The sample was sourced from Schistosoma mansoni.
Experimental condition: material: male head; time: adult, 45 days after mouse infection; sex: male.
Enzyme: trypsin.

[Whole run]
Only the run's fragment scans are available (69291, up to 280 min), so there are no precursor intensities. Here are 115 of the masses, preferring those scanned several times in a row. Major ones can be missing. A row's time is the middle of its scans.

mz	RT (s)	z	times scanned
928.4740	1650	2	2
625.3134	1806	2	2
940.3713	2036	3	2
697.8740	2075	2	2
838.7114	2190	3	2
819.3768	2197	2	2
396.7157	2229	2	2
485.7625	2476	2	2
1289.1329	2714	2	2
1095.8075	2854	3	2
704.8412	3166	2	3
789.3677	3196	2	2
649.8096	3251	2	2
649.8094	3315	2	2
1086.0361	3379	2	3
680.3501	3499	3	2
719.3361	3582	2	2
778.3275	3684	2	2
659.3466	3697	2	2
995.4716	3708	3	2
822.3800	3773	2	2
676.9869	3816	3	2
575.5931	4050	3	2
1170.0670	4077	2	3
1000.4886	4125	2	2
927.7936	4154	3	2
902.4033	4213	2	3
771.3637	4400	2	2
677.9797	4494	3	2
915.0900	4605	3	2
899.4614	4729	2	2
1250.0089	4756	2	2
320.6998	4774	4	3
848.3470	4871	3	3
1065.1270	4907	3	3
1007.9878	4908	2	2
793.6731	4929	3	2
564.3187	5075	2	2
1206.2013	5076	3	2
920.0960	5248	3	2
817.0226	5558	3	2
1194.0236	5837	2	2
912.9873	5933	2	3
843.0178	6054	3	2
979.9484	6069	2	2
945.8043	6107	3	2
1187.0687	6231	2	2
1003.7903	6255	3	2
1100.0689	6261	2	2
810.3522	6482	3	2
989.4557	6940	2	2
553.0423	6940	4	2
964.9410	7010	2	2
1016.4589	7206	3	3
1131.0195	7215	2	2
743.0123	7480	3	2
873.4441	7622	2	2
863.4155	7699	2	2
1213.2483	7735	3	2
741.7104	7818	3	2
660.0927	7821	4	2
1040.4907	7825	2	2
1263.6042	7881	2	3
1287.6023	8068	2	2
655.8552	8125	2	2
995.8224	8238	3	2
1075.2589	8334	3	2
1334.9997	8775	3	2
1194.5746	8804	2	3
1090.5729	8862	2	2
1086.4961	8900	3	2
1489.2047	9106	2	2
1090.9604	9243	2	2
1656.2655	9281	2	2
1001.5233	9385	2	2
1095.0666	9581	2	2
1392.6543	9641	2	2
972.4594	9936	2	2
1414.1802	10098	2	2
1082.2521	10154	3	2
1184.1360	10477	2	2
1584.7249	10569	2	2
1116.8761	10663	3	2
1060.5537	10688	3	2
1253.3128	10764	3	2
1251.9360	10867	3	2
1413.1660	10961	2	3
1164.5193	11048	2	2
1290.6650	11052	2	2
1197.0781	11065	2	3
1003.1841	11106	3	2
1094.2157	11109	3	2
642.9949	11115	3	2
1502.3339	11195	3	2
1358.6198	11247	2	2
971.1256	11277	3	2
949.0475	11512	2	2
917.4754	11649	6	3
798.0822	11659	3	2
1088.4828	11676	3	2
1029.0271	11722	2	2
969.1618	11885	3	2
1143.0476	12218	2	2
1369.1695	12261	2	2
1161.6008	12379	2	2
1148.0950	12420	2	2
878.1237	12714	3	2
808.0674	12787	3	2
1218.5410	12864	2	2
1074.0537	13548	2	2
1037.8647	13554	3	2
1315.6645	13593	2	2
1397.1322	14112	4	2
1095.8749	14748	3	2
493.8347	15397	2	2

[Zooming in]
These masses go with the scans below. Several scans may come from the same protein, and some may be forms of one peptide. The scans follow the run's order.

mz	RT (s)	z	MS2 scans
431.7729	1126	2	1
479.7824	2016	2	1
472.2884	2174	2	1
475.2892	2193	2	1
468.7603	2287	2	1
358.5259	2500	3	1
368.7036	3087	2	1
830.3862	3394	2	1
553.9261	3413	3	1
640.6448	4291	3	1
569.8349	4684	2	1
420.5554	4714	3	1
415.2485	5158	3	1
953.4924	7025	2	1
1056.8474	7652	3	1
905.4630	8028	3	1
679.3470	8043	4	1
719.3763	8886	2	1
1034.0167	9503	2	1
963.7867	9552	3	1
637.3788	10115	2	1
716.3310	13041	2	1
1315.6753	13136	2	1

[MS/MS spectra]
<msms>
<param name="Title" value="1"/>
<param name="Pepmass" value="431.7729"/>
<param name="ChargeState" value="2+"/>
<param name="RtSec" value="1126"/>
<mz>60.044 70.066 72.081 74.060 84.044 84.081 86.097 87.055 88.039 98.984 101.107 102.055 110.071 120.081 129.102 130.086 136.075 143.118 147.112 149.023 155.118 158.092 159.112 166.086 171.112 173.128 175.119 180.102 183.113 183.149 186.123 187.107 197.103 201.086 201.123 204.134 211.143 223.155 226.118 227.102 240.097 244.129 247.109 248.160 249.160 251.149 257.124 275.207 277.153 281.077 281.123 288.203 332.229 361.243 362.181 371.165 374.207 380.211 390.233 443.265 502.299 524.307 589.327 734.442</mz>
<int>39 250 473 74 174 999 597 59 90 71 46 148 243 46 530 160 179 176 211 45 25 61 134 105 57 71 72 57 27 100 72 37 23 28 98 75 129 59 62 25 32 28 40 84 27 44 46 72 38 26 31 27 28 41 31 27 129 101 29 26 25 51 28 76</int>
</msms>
Labelled peaks: y1 +K at 147.11; y2 +T at 248.16; y3 +L at 361.24; y4 +Y at 524.31; y6 +PI at 734.44; b4 at 502.30; y1-H2O at 129.10; y1-NH3 at 130.09; a1 at 101.11; internal-PIY at 374.21; immonium P at 70.07; immonium T at 74.06; immonium K-NH3 at 84.08; immonium L/I at 86.10; immonium Y at 136.08
Proposed sequence: KPIYLTK
Probability correct: 0.90
Other possibilities: KPIYITK (prob. 0.05)
Leucine and isoleucine cannot be told apart here.

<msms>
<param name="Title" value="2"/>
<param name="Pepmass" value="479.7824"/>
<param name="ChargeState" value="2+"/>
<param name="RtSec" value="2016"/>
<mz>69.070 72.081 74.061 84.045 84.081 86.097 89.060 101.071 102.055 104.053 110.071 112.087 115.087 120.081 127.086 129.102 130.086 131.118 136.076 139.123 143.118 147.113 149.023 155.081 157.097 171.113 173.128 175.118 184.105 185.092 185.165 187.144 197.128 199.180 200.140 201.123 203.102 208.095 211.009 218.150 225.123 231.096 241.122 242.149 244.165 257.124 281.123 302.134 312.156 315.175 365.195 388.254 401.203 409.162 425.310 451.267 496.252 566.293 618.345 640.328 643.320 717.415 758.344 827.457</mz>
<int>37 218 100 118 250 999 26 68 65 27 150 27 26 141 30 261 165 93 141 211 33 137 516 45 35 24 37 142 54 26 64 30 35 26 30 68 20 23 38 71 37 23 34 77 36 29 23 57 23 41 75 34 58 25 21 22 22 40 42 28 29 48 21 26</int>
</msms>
Labelled peaks: y1 +K at 147.11; y2 +A at 218.15; y4 +AV at 388.25; y6 +TE at 618.35; y7 +V at 717.42; b2 +IQ at 242.15; y1-H2O at 129.10; y1-NH3 at 130.09; y2-H2O at 200.14; y2-NH3 at 201.12; y8-H2O at 827.46; b2-NH3 at 225.12; internal-TEA at 302.13; internal-VTEA at 401.20; immonium V at 72.08; immonium T at 74.06; immonium E-H2O at 84.05; immonium K-NH3 at 84.08; immonium L/I at 86.10; immonium Q at 101.07; immonium E at 102.06
Proposed sequence: IQVTEAVAK
Probability correct: 0.99
Other possibilities: none

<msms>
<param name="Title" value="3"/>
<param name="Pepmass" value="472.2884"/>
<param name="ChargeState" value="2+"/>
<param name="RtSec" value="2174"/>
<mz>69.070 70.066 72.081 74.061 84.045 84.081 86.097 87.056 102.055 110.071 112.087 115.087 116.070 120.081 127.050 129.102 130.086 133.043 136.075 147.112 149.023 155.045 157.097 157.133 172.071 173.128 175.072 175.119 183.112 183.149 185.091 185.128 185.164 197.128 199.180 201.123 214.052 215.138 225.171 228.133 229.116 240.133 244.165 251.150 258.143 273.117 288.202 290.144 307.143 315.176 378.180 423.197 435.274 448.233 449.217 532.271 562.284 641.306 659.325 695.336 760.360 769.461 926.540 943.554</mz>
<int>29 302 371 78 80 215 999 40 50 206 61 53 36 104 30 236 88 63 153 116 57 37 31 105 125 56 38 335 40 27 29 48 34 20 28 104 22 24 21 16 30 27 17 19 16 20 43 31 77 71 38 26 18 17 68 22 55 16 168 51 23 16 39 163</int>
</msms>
Labelled peaks: y1 +R at 175.12; y2 +D at 290.14; b7 at 769.46; y2-NH3 at 273.12; immonium L/I at 86.10; immonium R-NH3 at 112.09
Proposed sequence: RISILADR
Probability correct: 0.45
Other possibilities: none

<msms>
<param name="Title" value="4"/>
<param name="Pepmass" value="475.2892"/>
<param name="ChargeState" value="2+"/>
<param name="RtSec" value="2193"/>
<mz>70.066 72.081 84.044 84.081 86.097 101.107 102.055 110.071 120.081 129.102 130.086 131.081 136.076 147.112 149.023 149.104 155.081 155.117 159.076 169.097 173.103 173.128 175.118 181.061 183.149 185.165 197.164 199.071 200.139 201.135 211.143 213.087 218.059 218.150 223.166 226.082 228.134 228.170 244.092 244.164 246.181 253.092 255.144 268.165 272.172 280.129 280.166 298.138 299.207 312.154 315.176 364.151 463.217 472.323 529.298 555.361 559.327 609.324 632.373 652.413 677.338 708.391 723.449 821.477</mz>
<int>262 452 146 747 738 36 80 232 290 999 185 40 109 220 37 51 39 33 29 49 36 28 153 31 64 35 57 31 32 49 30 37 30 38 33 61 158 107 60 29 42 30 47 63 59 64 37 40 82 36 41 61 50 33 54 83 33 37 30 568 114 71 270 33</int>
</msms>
Labelled peaks: y1 +K at 147.11; y2 +V at 246.18; y5 +SEF at 609.32; y6 +V at 708.39; y7 +L at 821.48; y1-H2O at 129.10; y1-NH3 at 130.09; y2-H2O at 228.17; a1 at 101.11; internal-SEF at 364.15; internal-VSEF at 463.22; immonium V at 72.08; immonium E-H2O at 84.04; immonium K-NH3 at 84.08; immonium L/I at 86.10; immonium E at 102.06; immonium F at 120.08
Proposed sequence: KLVSEFVK
Probability correct: 0.99
Other possibilities: none

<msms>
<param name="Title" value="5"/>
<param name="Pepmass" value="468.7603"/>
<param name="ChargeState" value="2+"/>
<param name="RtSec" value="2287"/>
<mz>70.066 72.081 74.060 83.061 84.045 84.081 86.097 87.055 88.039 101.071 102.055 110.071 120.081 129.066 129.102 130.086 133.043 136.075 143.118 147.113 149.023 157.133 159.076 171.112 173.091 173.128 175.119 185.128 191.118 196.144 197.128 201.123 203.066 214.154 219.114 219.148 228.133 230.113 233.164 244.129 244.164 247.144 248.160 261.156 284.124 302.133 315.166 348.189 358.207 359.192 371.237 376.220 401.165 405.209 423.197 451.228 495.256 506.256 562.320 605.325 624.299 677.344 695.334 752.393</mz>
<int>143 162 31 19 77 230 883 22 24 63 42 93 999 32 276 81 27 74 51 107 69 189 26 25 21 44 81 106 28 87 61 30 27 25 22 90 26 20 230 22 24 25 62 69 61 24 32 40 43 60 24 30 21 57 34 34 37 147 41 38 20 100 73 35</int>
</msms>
Labelled peaks: y1 +K at 147.11; y2 +N at 261.16; y3 +S at 348.19; y4 +G at 405.21; y5 +T at 506.26; y6 +V at 605.33; y7 +F at 752.39; b2 +LA at 185.13; y1-H2O at 129.10; y1-NH3 at 130.09; y2-NH3 at 244.13; a2 at 157.13; internal-TG at 159.08; internal-VT-CO at 173.13; internal-AF-CO at 191.12; internal-VT at 201.12; internal-AF at 219.11; internal-FV-CO at 219.15; internal-FV at 247.14; immonium V at 72.08; immonium T at 74.06; immonium K-NH3 at 84.08; immonium L/I at 86.10; immonium N at 87.06; immonium F at 120.08
Proposed sequence: LAFVTGSNK
Probability correct: 0.99
Other possibilities: none

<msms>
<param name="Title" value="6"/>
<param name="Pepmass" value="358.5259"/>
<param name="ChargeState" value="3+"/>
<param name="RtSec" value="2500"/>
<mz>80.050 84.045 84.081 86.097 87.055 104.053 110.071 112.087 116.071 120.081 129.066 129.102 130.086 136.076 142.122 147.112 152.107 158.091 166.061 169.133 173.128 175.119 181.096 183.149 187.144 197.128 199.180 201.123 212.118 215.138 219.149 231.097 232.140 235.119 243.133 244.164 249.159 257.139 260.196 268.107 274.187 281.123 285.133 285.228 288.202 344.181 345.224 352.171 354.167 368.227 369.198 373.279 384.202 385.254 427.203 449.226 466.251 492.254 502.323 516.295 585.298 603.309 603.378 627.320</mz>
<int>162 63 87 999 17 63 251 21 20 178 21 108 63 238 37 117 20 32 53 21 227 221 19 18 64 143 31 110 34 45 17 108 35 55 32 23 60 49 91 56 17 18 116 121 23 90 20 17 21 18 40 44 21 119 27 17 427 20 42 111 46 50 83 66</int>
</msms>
Labelled peaks: y1 +R at 175.12; y2 +G at 232.14; y3 +H at 369.20; y4 +P at 466.25; y5 +H at 603.31; y1-NH3 at 158.09; y3-NH3 at 352.17; y4-NH3 at 449.23; b6-H2O(2+) at 344.18; a1 at 84.05; a2 at 197.13; internal-HP at 235.12; internal-FH-CO at 257.14; internal-FH at 285.13; internal-VFH at 384.20; immonium L/I at 86.10; immonium H at 110.07; immonium R-NH3 at 112.09; immonium F at 120.08
Proposed sequence: [-17.0265]-QLVFHPHGR
Probability correct: 0.99
Other possibilities: none

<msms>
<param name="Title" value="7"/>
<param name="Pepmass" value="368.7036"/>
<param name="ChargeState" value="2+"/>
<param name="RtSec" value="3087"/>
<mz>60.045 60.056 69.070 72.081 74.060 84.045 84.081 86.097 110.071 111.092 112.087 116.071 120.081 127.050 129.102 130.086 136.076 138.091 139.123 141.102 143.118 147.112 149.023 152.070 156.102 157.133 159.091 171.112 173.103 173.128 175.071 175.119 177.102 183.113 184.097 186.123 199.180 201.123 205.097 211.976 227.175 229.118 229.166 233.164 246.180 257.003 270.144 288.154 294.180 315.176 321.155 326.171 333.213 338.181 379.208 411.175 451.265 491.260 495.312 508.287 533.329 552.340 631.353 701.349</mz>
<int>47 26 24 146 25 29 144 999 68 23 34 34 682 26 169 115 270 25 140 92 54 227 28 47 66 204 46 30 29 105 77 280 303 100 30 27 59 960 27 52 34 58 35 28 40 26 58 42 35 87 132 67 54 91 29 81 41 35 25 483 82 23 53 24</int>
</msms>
Labelled peaks: no ion series assigned
Proposed sequence: no reliable match

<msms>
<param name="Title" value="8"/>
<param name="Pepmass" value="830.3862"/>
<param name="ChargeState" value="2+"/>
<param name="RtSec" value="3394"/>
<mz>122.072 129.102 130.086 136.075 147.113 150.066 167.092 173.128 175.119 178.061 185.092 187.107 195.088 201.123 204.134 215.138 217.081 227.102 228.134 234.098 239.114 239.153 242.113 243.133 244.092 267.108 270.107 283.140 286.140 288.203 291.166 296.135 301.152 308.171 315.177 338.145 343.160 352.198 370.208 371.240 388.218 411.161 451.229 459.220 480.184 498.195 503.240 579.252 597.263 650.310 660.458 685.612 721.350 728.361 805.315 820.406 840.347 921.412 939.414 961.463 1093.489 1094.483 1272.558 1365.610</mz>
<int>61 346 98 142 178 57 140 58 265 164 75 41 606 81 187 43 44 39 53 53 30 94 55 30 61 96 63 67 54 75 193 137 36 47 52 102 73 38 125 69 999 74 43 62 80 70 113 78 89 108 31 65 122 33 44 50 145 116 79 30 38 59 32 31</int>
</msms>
Labelled peaks: y1 +K at 147.11; y2 +G at 204.13; y3 +S at 291.17; y4 +P at 388.22; y5 +D at 503.24; y6 +F at 650.31; y7 +A at 721.35; b2 +GH at 195.09; b3 +T at 296.14; b4 +D at 411.16; b5 +S at 498.20; b6 +V at 597.26; b8 +QD at 840.35; b9 +V at 939.41; b12 +AFD at 1272.56; y1-H2O at 129.10; y1-NH3 at 130.09; y2-NH3 at 187.11; y4-H2O at 370.21; y9-H2O(2+) at 459.22; b5-H2O at 480.18; b6-H2O at 579.25; b9-H2O at 921.41; a2 at 167.09; internal-PS at 185.09; internal-TD at 217.08; internal-VQ at 228.13; internal-HT at 239.11; internal-PSG at 242.11; internal-QD at 244.09; internal-DVA at 286.14; internal-VQD at 343.16
Proposed sequence: GHTDSVQDVAFDPSGK
Probability correct: 0.99
Other possibilities: none

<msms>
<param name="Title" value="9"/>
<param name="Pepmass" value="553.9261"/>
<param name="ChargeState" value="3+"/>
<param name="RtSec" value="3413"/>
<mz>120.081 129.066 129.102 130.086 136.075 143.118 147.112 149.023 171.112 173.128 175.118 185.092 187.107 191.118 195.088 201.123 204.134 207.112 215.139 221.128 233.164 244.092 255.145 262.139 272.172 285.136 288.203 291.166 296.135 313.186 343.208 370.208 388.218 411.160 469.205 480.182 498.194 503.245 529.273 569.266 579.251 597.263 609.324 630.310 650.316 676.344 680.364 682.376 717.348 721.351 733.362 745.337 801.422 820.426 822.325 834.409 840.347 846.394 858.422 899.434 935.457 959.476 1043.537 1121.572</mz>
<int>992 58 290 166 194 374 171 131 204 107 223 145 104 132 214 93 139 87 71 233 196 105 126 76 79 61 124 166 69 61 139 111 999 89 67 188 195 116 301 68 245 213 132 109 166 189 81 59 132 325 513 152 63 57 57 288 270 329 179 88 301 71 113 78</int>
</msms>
The same neutral mass as scan 8, in a different charge state and at about the same time. Shared peaks include that scan's b8, y1, y2, y3, y4, y5, y6 and y7.
Labelled peaks: y1 +K at 147.11; y2 +G at 204.13; y3 +S at 291.17; y4 +P at 388.22; y5 +D at 503.25; y6 +F at 650.32; y7 +A at 721.35; y8 +V at 820.43; y9 +D at 935.46; b2 +GH at 195.09; b3 +T at 296.14; b4 +D at 411.16; b5 +S at 498.19; b6 +V at 597.26; b8 +QD at 840.35; y1-H2O at 129.10; y1-NH3 at 130.09; y2-NH3 at 187.11; y4-H2O at 370.21; b5-H2O at 480.18; b6-H2O at 579.25; a6 at 569.27; internal-VA-CO at 143.12; internal-VA at 171.11; internal-PS at 185.09; internal-QD at 244.09; immonium F at 120.08
Proposed sequence: GHTDSVQDVAFDPSGK
Probability correct: 0.99
Other possibilities: none

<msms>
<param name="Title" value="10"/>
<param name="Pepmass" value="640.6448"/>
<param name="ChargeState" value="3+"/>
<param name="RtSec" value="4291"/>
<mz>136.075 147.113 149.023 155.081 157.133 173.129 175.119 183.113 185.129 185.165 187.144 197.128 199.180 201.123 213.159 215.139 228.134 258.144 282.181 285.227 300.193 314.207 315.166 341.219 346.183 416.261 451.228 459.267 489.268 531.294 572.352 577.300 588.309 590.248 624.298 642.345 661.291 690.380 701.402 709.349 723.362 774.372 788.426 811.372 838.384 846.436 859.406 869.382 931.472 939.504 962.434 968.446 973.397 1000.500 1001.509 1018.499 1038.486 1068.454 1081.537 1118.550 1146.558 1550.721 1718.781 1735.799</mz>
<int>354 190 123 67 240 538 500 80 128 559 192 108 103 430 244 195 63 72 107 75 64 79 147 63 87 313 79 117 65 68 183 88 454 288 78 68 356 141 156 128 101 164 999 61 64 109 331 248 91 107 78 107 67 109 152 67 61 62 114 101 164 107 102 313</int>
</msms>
Labelled peaks: y1 +R at 175.12; y5 at 590.25; y6 +A at 661.29; y7 +L at 774.37; y13 at 1550.72; y14(2+) +A at 811.37; y15 +N at 1735.80; b2 +AL at 185.13; b8 at 931.47; b9 +S at 1018.50; b10 +Q at 1146.56; y15-NH3 at 1718.78; y15-H2O(2+) at 859.41; b9-H2O at 1000.50; a2 at 157.13
Proposed sequence: ALNAFREESQLAGENDR
Probability correct: 0.99
Other possibilities: none

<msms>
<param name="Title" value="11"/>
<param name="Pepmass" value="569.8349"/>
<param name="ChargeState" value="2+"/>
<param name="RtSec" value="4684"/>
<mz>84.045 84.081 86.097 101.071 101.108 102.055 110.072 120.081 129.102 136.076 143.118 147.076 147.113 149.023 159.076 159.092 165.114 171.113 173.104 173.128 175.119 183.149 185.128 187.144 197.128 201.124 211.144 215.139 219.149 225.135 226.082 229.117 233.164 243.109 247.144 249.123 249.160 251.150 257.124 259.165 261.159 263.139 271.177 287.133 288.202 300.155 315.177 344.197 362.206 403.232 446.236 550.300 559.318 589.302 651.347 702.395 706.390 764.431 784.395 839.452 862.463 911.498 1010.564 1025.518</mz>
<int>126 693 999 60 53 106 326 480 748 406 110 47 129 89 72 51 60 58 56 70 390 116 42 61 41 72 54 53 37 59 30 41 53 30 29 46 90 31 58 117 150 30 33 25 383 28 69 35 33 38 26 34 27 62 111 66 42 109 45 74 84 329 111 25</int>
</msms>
Labelled peaks: y1 +R at 175.12; y3 +VE at 403.23; y4 +F at 550.30; y5 +T at 651.35; y6 +L at 764.43; y7 +F at 911.50; y8 +V at 1010.56; y2-NH3 at 287.13; b2-NH3 at 211.14; a1 at 101.11; internal-FLT-H2O at 344.20; internal-FLT at 362.21; immonium E-H2O at 84.05; immonium K-NH3 at 84.08; immonium L/I at 86.10; immonium E at 102.06; immonium F at 120.08
Proposed sequence: KVFLTFVER
Probability correct: 0.99
Other possibilities: none

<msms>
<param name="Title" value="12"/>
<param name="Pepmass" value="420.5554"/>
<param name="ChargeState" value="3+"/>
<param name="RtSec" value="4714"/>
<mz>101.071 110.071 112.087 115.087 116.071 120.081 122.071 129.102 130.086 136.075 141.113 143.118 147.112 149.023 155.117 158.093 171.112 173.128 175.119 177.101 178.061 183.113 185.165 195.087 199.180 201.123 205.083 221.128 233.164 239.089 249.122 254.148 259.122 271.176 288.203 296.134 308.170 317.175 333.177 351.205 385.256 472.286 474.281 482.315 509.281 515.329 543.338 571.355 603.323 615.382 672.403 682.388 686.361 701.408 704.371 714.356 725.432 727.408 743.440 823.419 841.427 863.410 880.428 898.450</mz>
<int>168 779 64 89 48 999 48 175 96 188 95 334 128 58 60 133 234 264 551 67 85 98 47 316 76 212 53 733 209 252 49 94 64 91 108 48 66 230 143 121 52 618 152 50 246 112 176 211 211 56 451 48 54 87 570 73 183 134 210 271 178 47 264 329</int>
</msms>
Labelled peaks: y1 +R at 175.12; y2 +I at 288.20; y3 +W at 474.28; y4 +E at 603.32; y5 +T at 704.37; y6 +H at 841.43; y7 +G at 898.45; b2 +TF at 249.12; y1-NH3 at 158.09; y2-NH3 at 271.18; y5-H2O at 686.36; y6-H2O at 823.42; a2 at 221.13; internal-IG-CO at 143.12; internal-IG at 171.11; internal-GH at 195.09; internal-GHT at 296.13; internal-IGH at 308.17; immonium H at 110.07; immonium R-NH3 at 112.09; immonium F at 120.08
Proposed sequence: TFIGHTEWIR
Probability correct: 0.99
Other possibilities: none

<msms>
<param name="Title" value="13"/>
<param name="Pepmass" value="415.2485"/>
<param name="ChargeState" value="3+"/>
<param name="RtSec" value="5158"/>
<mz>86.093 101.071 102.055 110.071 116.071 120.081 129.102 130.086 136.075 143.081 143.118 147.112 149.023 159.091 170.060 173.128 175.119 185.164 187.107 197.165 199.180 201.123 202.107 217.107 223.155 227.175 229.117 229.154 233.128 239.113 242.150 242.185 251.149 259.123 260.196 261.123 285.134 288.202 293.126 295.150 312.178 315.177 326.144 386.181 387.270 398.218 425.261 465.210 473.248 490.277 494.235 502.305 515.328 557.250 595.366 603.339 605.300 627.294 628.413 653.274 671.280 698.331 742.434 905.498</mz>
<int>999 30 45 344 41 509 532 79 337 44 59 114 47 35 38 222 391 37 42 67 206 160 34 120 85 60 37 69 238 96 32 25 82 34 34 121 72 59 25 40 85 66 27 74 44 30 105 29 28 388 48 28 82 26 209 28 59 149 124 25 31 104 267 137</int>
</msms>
Labelled peaks: y1 +R at 175.12; y2 +H at 312.18; y3 +L at 425.26; y5 +GL at 595.37; y6 +F at 742.43; y7 +Y at 905.50; b2 +KI at 242.19; b4 +PY at 502.31; y2-NH3 at 295.15; internal-PYFG at 465.21; immonium H at 110.07; immonium F at 120.08; immonium Y at 136.08
Proposed sequence: KIPYFGLLHR
Probability correct: 0.99
Other possibilities: none

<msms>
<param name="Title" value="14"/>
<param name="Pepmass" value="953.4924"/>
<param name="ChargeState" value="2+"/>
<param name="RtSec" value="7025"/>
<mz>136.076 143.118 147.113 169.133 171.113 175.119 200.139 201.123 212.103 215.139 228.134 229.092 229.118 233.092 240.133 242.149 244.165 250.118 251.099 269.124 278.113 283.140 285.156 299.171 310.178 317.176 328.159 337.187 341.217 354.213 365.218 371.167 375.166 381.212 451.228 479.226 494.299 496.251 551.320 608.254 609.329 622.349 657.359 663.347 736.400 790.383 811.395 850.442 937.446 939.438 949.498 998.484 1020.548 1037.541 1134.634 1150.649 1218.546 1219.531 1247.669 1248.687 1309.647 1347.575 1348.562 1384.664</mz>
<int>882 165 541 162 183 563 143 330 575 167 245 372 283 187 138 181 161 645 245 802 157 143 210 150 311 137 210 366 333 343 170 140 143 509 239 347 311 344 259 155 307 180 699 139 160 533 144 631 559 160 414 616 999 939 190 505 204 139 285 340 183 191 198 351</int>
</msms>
Labelled peaks: y1 +K at 147.11; y2 +Y at 310.18; y3 +A at 381.21; y4 +I at 494.30; y5 +G at 551.32; y6 +A at 622.35; y7 +N at 736.40; y8 +N at 850.44; y10 +AV at 1020.55; y12 +NI at 1247.67; b2 +NY at 278.11; b3 +P at 375.17; a2 at 250.12; internal-AGI at 242.15; internal-PNG at 269.12; internal-NGI at 285.16; internal-NIA at 299.17; internal-INI at 341.22; internal-PNGIN at 496.25; immonium Y at 136.08
Proposed sequence: NYPNGINIAVNNAGIAYK
Probability correct: 0.99
Other possibilities: none
Looks chimeric with: NNVANTSYPHNNILTTGIFGGGASGATGR [z=3] - y1 at 175.12; b2 at 229.09; b3 at 328.16; y10 at 790.38; y11 at 937.45; y15 at 1309.65

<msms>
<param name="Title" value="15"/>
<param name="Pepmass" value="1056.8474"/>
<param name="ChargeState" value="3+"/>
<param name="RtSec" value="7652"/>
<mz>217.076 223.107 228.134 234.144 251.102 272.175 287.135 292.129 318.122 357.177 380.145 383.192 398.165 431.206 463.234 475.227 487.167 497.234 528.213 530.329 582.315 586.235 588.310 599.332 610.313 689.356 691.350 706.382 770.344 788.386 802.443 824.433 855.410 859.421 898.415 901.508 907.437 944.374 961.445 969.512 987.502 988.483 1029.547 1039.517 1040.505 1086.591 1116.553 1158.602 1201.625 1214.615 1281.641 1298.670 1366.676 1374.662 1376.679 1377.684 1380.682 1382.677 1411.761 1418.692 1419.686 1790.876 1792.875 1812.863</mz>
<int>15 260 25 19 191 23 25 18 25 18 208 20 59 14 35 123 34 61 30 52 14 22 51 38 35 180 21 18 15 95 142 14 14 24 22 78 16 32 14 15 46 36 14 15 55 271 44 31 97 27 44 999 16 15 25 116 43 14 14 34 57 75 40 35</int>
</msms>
Labelled peaks: y7 at 691.35; y8 +P at 788.39; y9 +A at 859.42; y11 +GA at 987.50; y14 +GVA at 1214.62; y16 +GF at 1418.69; b2 +LN at 228.13; b3 +E at 357.18; b8 at 961.45; y12-H2O at 1040.51; y16 13C at 1419.69
Proposed sequence: LNEAEKEFQSM[+15.9949]QNAIGFGVAGAAPGSGLSDR via the M+1 peak
Probability correct: 0.75
Other possibilities: none

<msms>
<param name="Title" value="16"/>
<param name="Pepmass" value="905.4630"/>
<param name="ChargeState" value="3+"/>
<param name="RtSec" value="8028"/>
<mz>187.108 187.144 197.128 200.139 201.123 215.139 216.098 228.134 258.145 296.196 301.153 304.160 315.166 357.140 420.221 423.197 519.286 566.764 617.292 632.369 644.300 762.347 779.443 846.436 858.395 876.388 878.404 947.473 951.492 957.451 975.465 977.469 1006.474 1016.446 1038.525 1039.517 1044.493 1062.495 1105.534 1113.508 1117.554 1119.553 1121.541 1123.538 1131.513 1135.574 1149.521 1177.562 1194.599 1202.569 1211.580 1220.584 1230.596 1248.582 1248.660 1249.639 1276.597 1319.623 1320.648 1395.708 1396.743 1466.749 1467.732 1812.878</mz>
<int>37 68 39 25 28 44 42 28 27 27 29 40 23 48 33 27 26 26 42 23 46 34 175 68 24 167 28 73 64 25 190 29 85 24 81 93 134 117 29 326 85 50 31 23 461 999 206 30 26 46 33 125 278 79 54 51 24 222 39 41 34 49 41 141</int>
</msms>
Labelled peaks: y4 at 420.22; y5 +V at 519.29; y6 +L at 632.37; y7 +F at 779.44; y9 +GD at 951.49; y10 +S at 1038.53; y11 +P at 1135.57; y12 +L at 1248.66; y13 +F at 1395.71; y14 +A at 1466.75; b2 +TL at 215.14; b7 at 762.35; b8 +N at 876.39; b9 +V at 975.47; b10 +S at 1062.50; b11 +S at 1149.52; b12 +V at 1248.58; b13 +A at 1319.62; y11-H2O at 1117.55; b2-H2O at 197.13; b8-H2O at 858.40; b9-H2O at 957.45; b10-H2O at 1044.49; b11-H2O at 1131.51; b11-NH3(2+) at 566.76; b12-H2O at 1230.60; a2 at 187.14; a9 at 947.47; internal-VS at 187.11; internal-SVA at 258.15; internal-PSGD at 357.14; internal-PSGDFL at 617.29
Proposed sequence: TLTGHDHNVSSVAFLPSGDFLVSASR
Probability correct: 0.90
Other possibilities: none

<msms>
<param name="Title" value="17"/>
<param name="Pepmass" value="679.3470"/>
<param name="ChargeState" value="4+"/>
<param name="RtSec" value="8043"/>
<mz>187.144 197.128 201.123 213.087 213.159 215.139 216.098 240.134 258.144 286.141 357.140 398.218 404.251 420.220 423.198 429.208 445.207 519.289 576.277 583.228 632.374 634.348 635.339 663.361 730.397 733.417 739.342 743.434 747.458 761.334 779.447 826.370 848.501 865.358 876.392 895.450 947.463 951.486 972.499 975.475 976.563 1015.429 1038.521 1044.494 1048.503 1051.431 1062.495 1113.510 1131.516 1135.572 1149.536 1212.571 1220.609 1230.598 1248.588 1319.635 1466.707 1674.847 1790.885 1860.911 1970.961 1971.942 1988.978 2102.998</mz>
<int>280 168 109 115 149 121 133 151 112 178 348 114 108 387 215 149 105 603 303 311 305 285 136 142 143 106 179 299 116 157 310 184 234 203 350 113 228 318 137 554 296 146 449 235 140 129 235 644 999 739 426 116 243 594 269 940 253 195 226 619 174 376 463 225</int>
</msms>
The same neutral mass as scan 16, at another charge and at about the same time. Shared peaks include scan 16's b13, y4, y5, y6, y7, y9, y10 and y11.
Labelled peaks: y4 at 420.22; y5 +V at 519.29; y6 +L at 632.37; y7 +F at 779.45; y9 +GD at 951.49; y10 +S at 1038.52; y11 +P at 1135.57; b2 +TL at 215.14; b8 at 876.39; b9 +V at 975.48; b10 +S at 1062.50; b11 +S at 1149.54; b12 +V at 1248.59; b13 +A at 1319.64; b14 +F at 1466.71; b2-H2O at 197.13; b10-H2O at 1044.49; b11-H2O at 1131.52; b12-H2O at 1230.60; a2 at 187.14; a9 at 947.46; a12 at 1220.61; internal-LV at 213.16; internal-SVA-H2O at 240.13; internal-SVA at 258.14; internal-PSGD at 357.14
Proposed sequence: TLTGHDHNVSSVAFLPSGDFLVSASR
Probability correct: 0.99
Other possibilities: none

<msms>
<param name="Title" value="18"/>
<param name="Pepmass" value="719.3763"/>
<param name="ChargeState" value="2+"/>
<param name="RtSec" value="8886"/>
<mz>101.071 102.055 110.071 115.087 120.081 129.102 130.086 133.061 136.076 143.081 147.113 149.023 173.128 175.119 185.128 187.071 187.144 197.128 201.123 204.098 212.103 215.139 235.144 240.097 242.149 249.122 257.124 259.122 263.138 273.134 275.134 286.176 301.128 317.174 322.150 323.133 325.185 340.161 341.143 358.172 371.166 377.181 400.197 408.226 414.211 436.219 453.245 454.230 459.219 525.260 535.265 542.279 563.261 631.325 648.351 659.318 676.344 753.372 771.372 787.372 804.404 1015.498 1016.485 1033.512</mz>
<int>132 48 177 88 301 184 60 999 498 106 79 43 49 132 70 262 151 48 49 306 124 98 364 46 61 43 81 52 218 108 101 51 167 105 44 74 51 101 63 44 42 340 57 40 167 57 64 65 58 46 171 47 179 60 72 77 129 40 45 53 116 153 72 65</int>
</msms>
Labelled peaks: no ion series assigned
Proposed sequence: not identified

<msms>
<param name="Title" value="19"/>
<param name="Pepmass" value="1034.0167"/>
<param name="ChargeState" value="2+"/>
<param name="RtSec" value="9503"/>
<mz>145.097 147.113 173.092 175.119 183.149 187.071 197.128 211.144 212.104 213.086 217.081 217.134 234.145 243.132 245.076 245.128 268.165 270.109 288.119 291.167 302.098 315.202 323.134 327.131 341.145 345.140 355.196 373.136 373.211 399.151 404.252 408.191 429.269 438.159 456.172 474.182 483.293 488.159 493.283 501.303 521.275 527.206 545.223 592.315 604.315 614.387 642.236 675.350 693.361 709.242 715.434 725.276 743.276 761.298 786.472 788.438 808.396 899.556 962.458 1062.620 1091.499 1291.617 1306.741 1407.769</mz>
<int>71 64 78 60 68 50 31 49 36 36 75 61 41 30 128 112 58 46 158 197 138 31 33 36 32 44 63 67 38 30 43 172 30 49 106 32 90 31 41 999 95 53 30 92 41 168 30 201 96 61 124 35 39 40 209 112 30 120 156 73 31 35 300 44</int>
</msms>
Labelled peaks: y1 +K at 147.11; y2 +S at 234.15; y3 +G at 291.17; y4 +I at 404.25; y5 +P at 501.30; y6 +L at 614.39; y7 +T at 715.43; y8 +A at 786.47; y9 +L at 899.56; y10 +Y at 1062.62; y12 +PF at 1306.74; b2 +TA at 173.09; b3 +D at 288.12; b5 +EG at 474.18; b6 +A at 545.22; b8 +DT at 761.30; y5-H2O at 483.29; b3-H2O at 270.11; b4-H2O at 399.15; b5-H2O at 456.17; b6-H2O at 527.21; b7-H2O at 642.24; a2 at 145.10; internal-LP-CO at 183.15; internal-AD at 187.07; internal-LP at 211.14; internal-DT at 217.08; internal-PF-CO at 217.13; internal-DE at 245.08; internal-PF at 245.13; internal-PIG at 268.17; internal-DEG at 302.10; internal-GADT at 345.14; internal-PIGS at 355.20; internal-ADEG at 373.14; internal-PFY at 408.19; internal-PFYL at 521.28; internal-PFYLA at 592.32; internal-PFYLAT at 693.36
Proposed sequence: TADEGADTPFYLATLPIGSK
Probability correct: 0.99
Other possibilities: none

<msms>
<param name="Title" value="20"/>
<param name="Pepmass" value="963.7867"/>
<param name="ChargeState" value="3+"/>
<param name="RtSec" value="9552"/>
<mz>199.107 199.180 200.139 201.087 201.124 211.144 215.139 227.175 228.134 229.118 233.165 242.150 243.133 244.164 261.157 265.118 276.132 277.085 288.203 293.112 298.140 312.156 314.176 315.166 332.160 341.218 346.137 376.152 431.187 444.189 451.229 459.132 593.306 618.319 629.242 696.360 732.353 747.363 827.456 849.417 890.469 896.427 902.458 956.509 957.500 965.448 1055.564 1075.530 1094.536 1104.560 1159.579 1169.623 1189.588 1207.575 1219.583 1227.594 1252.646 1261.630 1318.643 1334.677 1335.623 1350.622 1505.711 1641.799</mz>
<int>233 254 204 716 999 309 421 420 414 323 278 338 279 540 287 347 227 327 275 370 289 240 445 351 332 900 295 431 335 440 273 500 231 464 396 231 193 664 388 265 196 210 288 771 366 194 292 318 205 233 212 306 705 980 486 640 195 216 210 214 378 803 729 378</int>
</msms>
Labelled peaks: no ion series assigned
Proposed sequence: unidentified

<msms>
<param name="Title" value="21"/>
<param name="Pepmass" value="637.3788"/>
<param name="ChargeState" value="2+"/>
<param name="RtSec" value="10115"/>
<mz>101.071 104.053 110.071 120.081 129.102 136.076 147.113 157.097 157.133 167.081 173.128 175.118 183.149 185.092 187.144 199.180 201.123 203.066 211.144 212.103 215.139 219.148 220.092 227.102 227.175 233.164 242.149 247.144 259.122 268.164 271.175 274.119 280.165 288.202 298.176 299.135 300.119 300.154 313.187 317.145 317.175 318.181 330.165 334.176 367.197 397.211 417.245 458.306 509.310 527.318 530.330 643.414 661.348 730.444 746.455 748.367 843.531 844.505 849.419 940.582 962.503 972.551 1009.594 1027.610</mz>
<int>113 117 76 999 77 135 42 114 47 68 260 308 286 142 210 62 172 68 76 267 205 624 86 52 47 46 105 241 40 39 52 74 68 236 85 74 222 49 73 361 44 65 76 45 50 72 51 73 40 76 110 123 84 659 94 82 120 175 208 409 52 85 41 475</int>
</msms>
Labelled peaks: y1 +R at 175.12; y2 +L at 288.20; y3 +E at 417.25; y4 +L at 530.33; y5 +L at 643.41; y6 +S at 730.44; y7 +I at 843.53; y8 +P at 940.58; y9 +S at 1027.61; b2 +FV at 247.14; b3 +S at 334.18; y2-NH3 at 271.18; y9-H2O at 1009.59; a2 at 219.15; internal-SP-CO at 157.10; internal-SP-H2O at 167.08; internal-PI-CO at 183.15; internal-SP at 185.09; internal-LL-CO at 199.18; internal-PI at 211.14; internal-LL at 227.18; internal-SPI-H2O at 280.17; internal-SPI at 298.18; immonium F at 120.08
Proposed sequence: FVSPISLLELR
Probability correct: 0.99
Other possibilities: none
Looks chimeric with: TVEMLQNMITSGMNIAR [z=3] - b2 at 201.12; b3 at 330.17; y6 at 661.35; y8 at 849.42; y9 at 962.50

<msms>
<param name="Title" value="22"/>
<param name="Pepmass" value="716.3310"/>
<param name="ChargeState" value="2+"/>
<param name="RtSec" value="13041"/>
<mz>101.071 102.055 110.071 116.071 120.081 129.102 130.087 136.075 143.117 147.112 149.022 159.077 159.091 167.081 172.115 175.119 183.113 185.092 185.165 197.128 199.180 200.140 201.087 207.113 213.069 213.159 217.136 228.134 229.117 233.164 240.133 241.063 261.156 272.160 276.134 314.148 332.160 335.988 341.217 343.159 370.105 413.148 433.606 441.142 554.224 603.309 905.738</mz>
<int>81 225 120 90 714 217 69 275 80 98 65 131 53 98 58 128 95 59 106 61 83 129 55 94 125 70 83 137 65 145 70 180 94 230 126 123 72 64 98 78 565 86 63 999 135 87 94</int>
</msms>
Labelled peaks: no ion series assigned
Proposed sequence: no confident match

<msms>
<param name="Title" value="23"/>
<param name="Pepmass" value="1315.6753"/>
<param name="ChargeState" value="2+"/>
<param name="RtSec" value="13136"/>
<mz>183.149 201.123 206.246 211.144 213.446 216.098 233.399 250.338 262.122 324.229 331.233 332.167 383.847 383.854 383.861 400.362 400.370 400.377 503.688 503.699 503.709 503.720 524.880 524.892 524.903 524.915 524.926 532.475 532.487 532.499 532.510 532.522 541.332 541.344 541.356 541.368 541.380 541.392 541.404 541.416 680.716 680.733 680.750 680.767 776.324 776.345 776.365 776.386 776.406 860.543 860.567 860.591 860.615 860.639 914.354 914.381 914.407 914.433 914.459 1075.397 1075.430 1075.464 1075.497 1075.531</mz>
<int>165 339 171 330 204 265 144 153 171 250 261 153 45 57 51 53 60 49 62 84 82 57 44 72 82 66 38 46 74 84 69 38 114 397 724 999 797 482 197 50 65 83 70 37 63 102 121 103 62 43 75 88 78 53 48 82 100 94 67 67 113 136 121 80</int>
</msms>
Labelled peaks: y3 +LAK at 331.23; y5 +PL at 541.37; b2 +VT at 201.12; b7 at 776.39
Proposed sequence: VTVNTNFTSTIDFMEEFIPLLAK
Probability correct: 0.60
Other possibilities: none

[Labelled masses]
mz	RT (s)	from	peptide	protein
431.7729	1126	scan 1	KPIYLTK	Eukaryotic translation initiation factor 5 (G4LVM9)
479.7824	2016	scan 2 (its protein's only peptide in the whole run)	IQVTEAVAK	Adenylate cyclase type 9 (A0A3Q0KJS6) (rests on one peptide)
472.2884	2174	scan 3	RISILADR (only a guess)	HMG box domain-containing protein (A0A3Q0KLB7), if the peptide is right
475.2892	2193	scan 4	KLVSEFVK	carbonyl reductase (NADPH) (G4VQT7)
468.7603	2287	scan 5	LAFVTGSNK	carbonyl reductase (NADPH) (G4VQT7)
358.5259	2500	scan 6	[-17.0265]-QLVFHPHGR	Smp_129340
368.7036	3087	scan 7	no label	-
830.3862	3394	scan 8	GHTDSVQDVAFDPSGK	Smp_129340
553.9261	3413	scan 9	GHTDSVQDVAFDPSGK	Smp_129340
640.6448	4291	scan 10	ALNAFREESQLAGENDR	Smp_129340
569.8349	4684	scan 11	KVFLTFVER	carbonyl reductase (NADPH) (G4VQT7)
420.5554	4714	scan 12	TFIGHTEWIR	Smp_129340
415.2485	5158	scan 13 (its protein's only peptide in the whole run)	KIPYFGLLHR	Thioredoxin domain-containing protein (A0A3Q0KFZ1) (rests on one peptide)
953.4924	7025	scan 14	NYPNGINIAVNNAGIAYK	carbonyl reductase (NADPH) (G4VQT7)
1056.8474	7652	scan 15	LNEAEKEFQSM[+15.9949]QNAIGFGVAGAAPGSGLSDR via the M+1 peak (uncertain)	Smp_129340, if the peptide is right
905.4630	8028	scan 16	TLTGHDHNVSSVAFLPSGDFLVSASR	Smp_129340
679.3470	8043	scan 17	TLTGHDHNVSSVAFLPSGDFLVSASR	Smp_129340
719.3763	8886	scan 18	no label	-
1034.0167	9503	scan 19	TADEGADTPFYLATLPIGSK	carbonyl reductase (NADPH) (G4VQT7)
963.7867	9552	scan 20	no label	-
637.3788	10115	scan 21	FVSPISLLELR	carbonyl reductase (NADPH) (G4VQT7)
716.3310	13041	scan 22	no label	-
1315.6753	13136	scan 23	VTVNTNFTSTIDFMEEFIPLLAK (uncertain)	carbonyl reductase (NADPH) (G4VQT7), if the peptide is right

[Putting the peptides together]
- Scans 4, 5, 11, 14, 19 and 21: 6 peptides of carbonyl reductase (NADPH) (G4VQT7). These scans cover residues 3-11, 71-97, 159-177 and 241-260 of its 277 residues. Scan 23 may belong here too.
- Scans 6, 8, 9, 10, 12, 16 and 17: 5 peptides of Lissencephaly-1 homolog (Smp_129340, C4Q0P6). These scans cover residues 27-43, 162-177, 201-226, 243-252 and 350-358 of its 417 residues. Scan 15 may belong here too.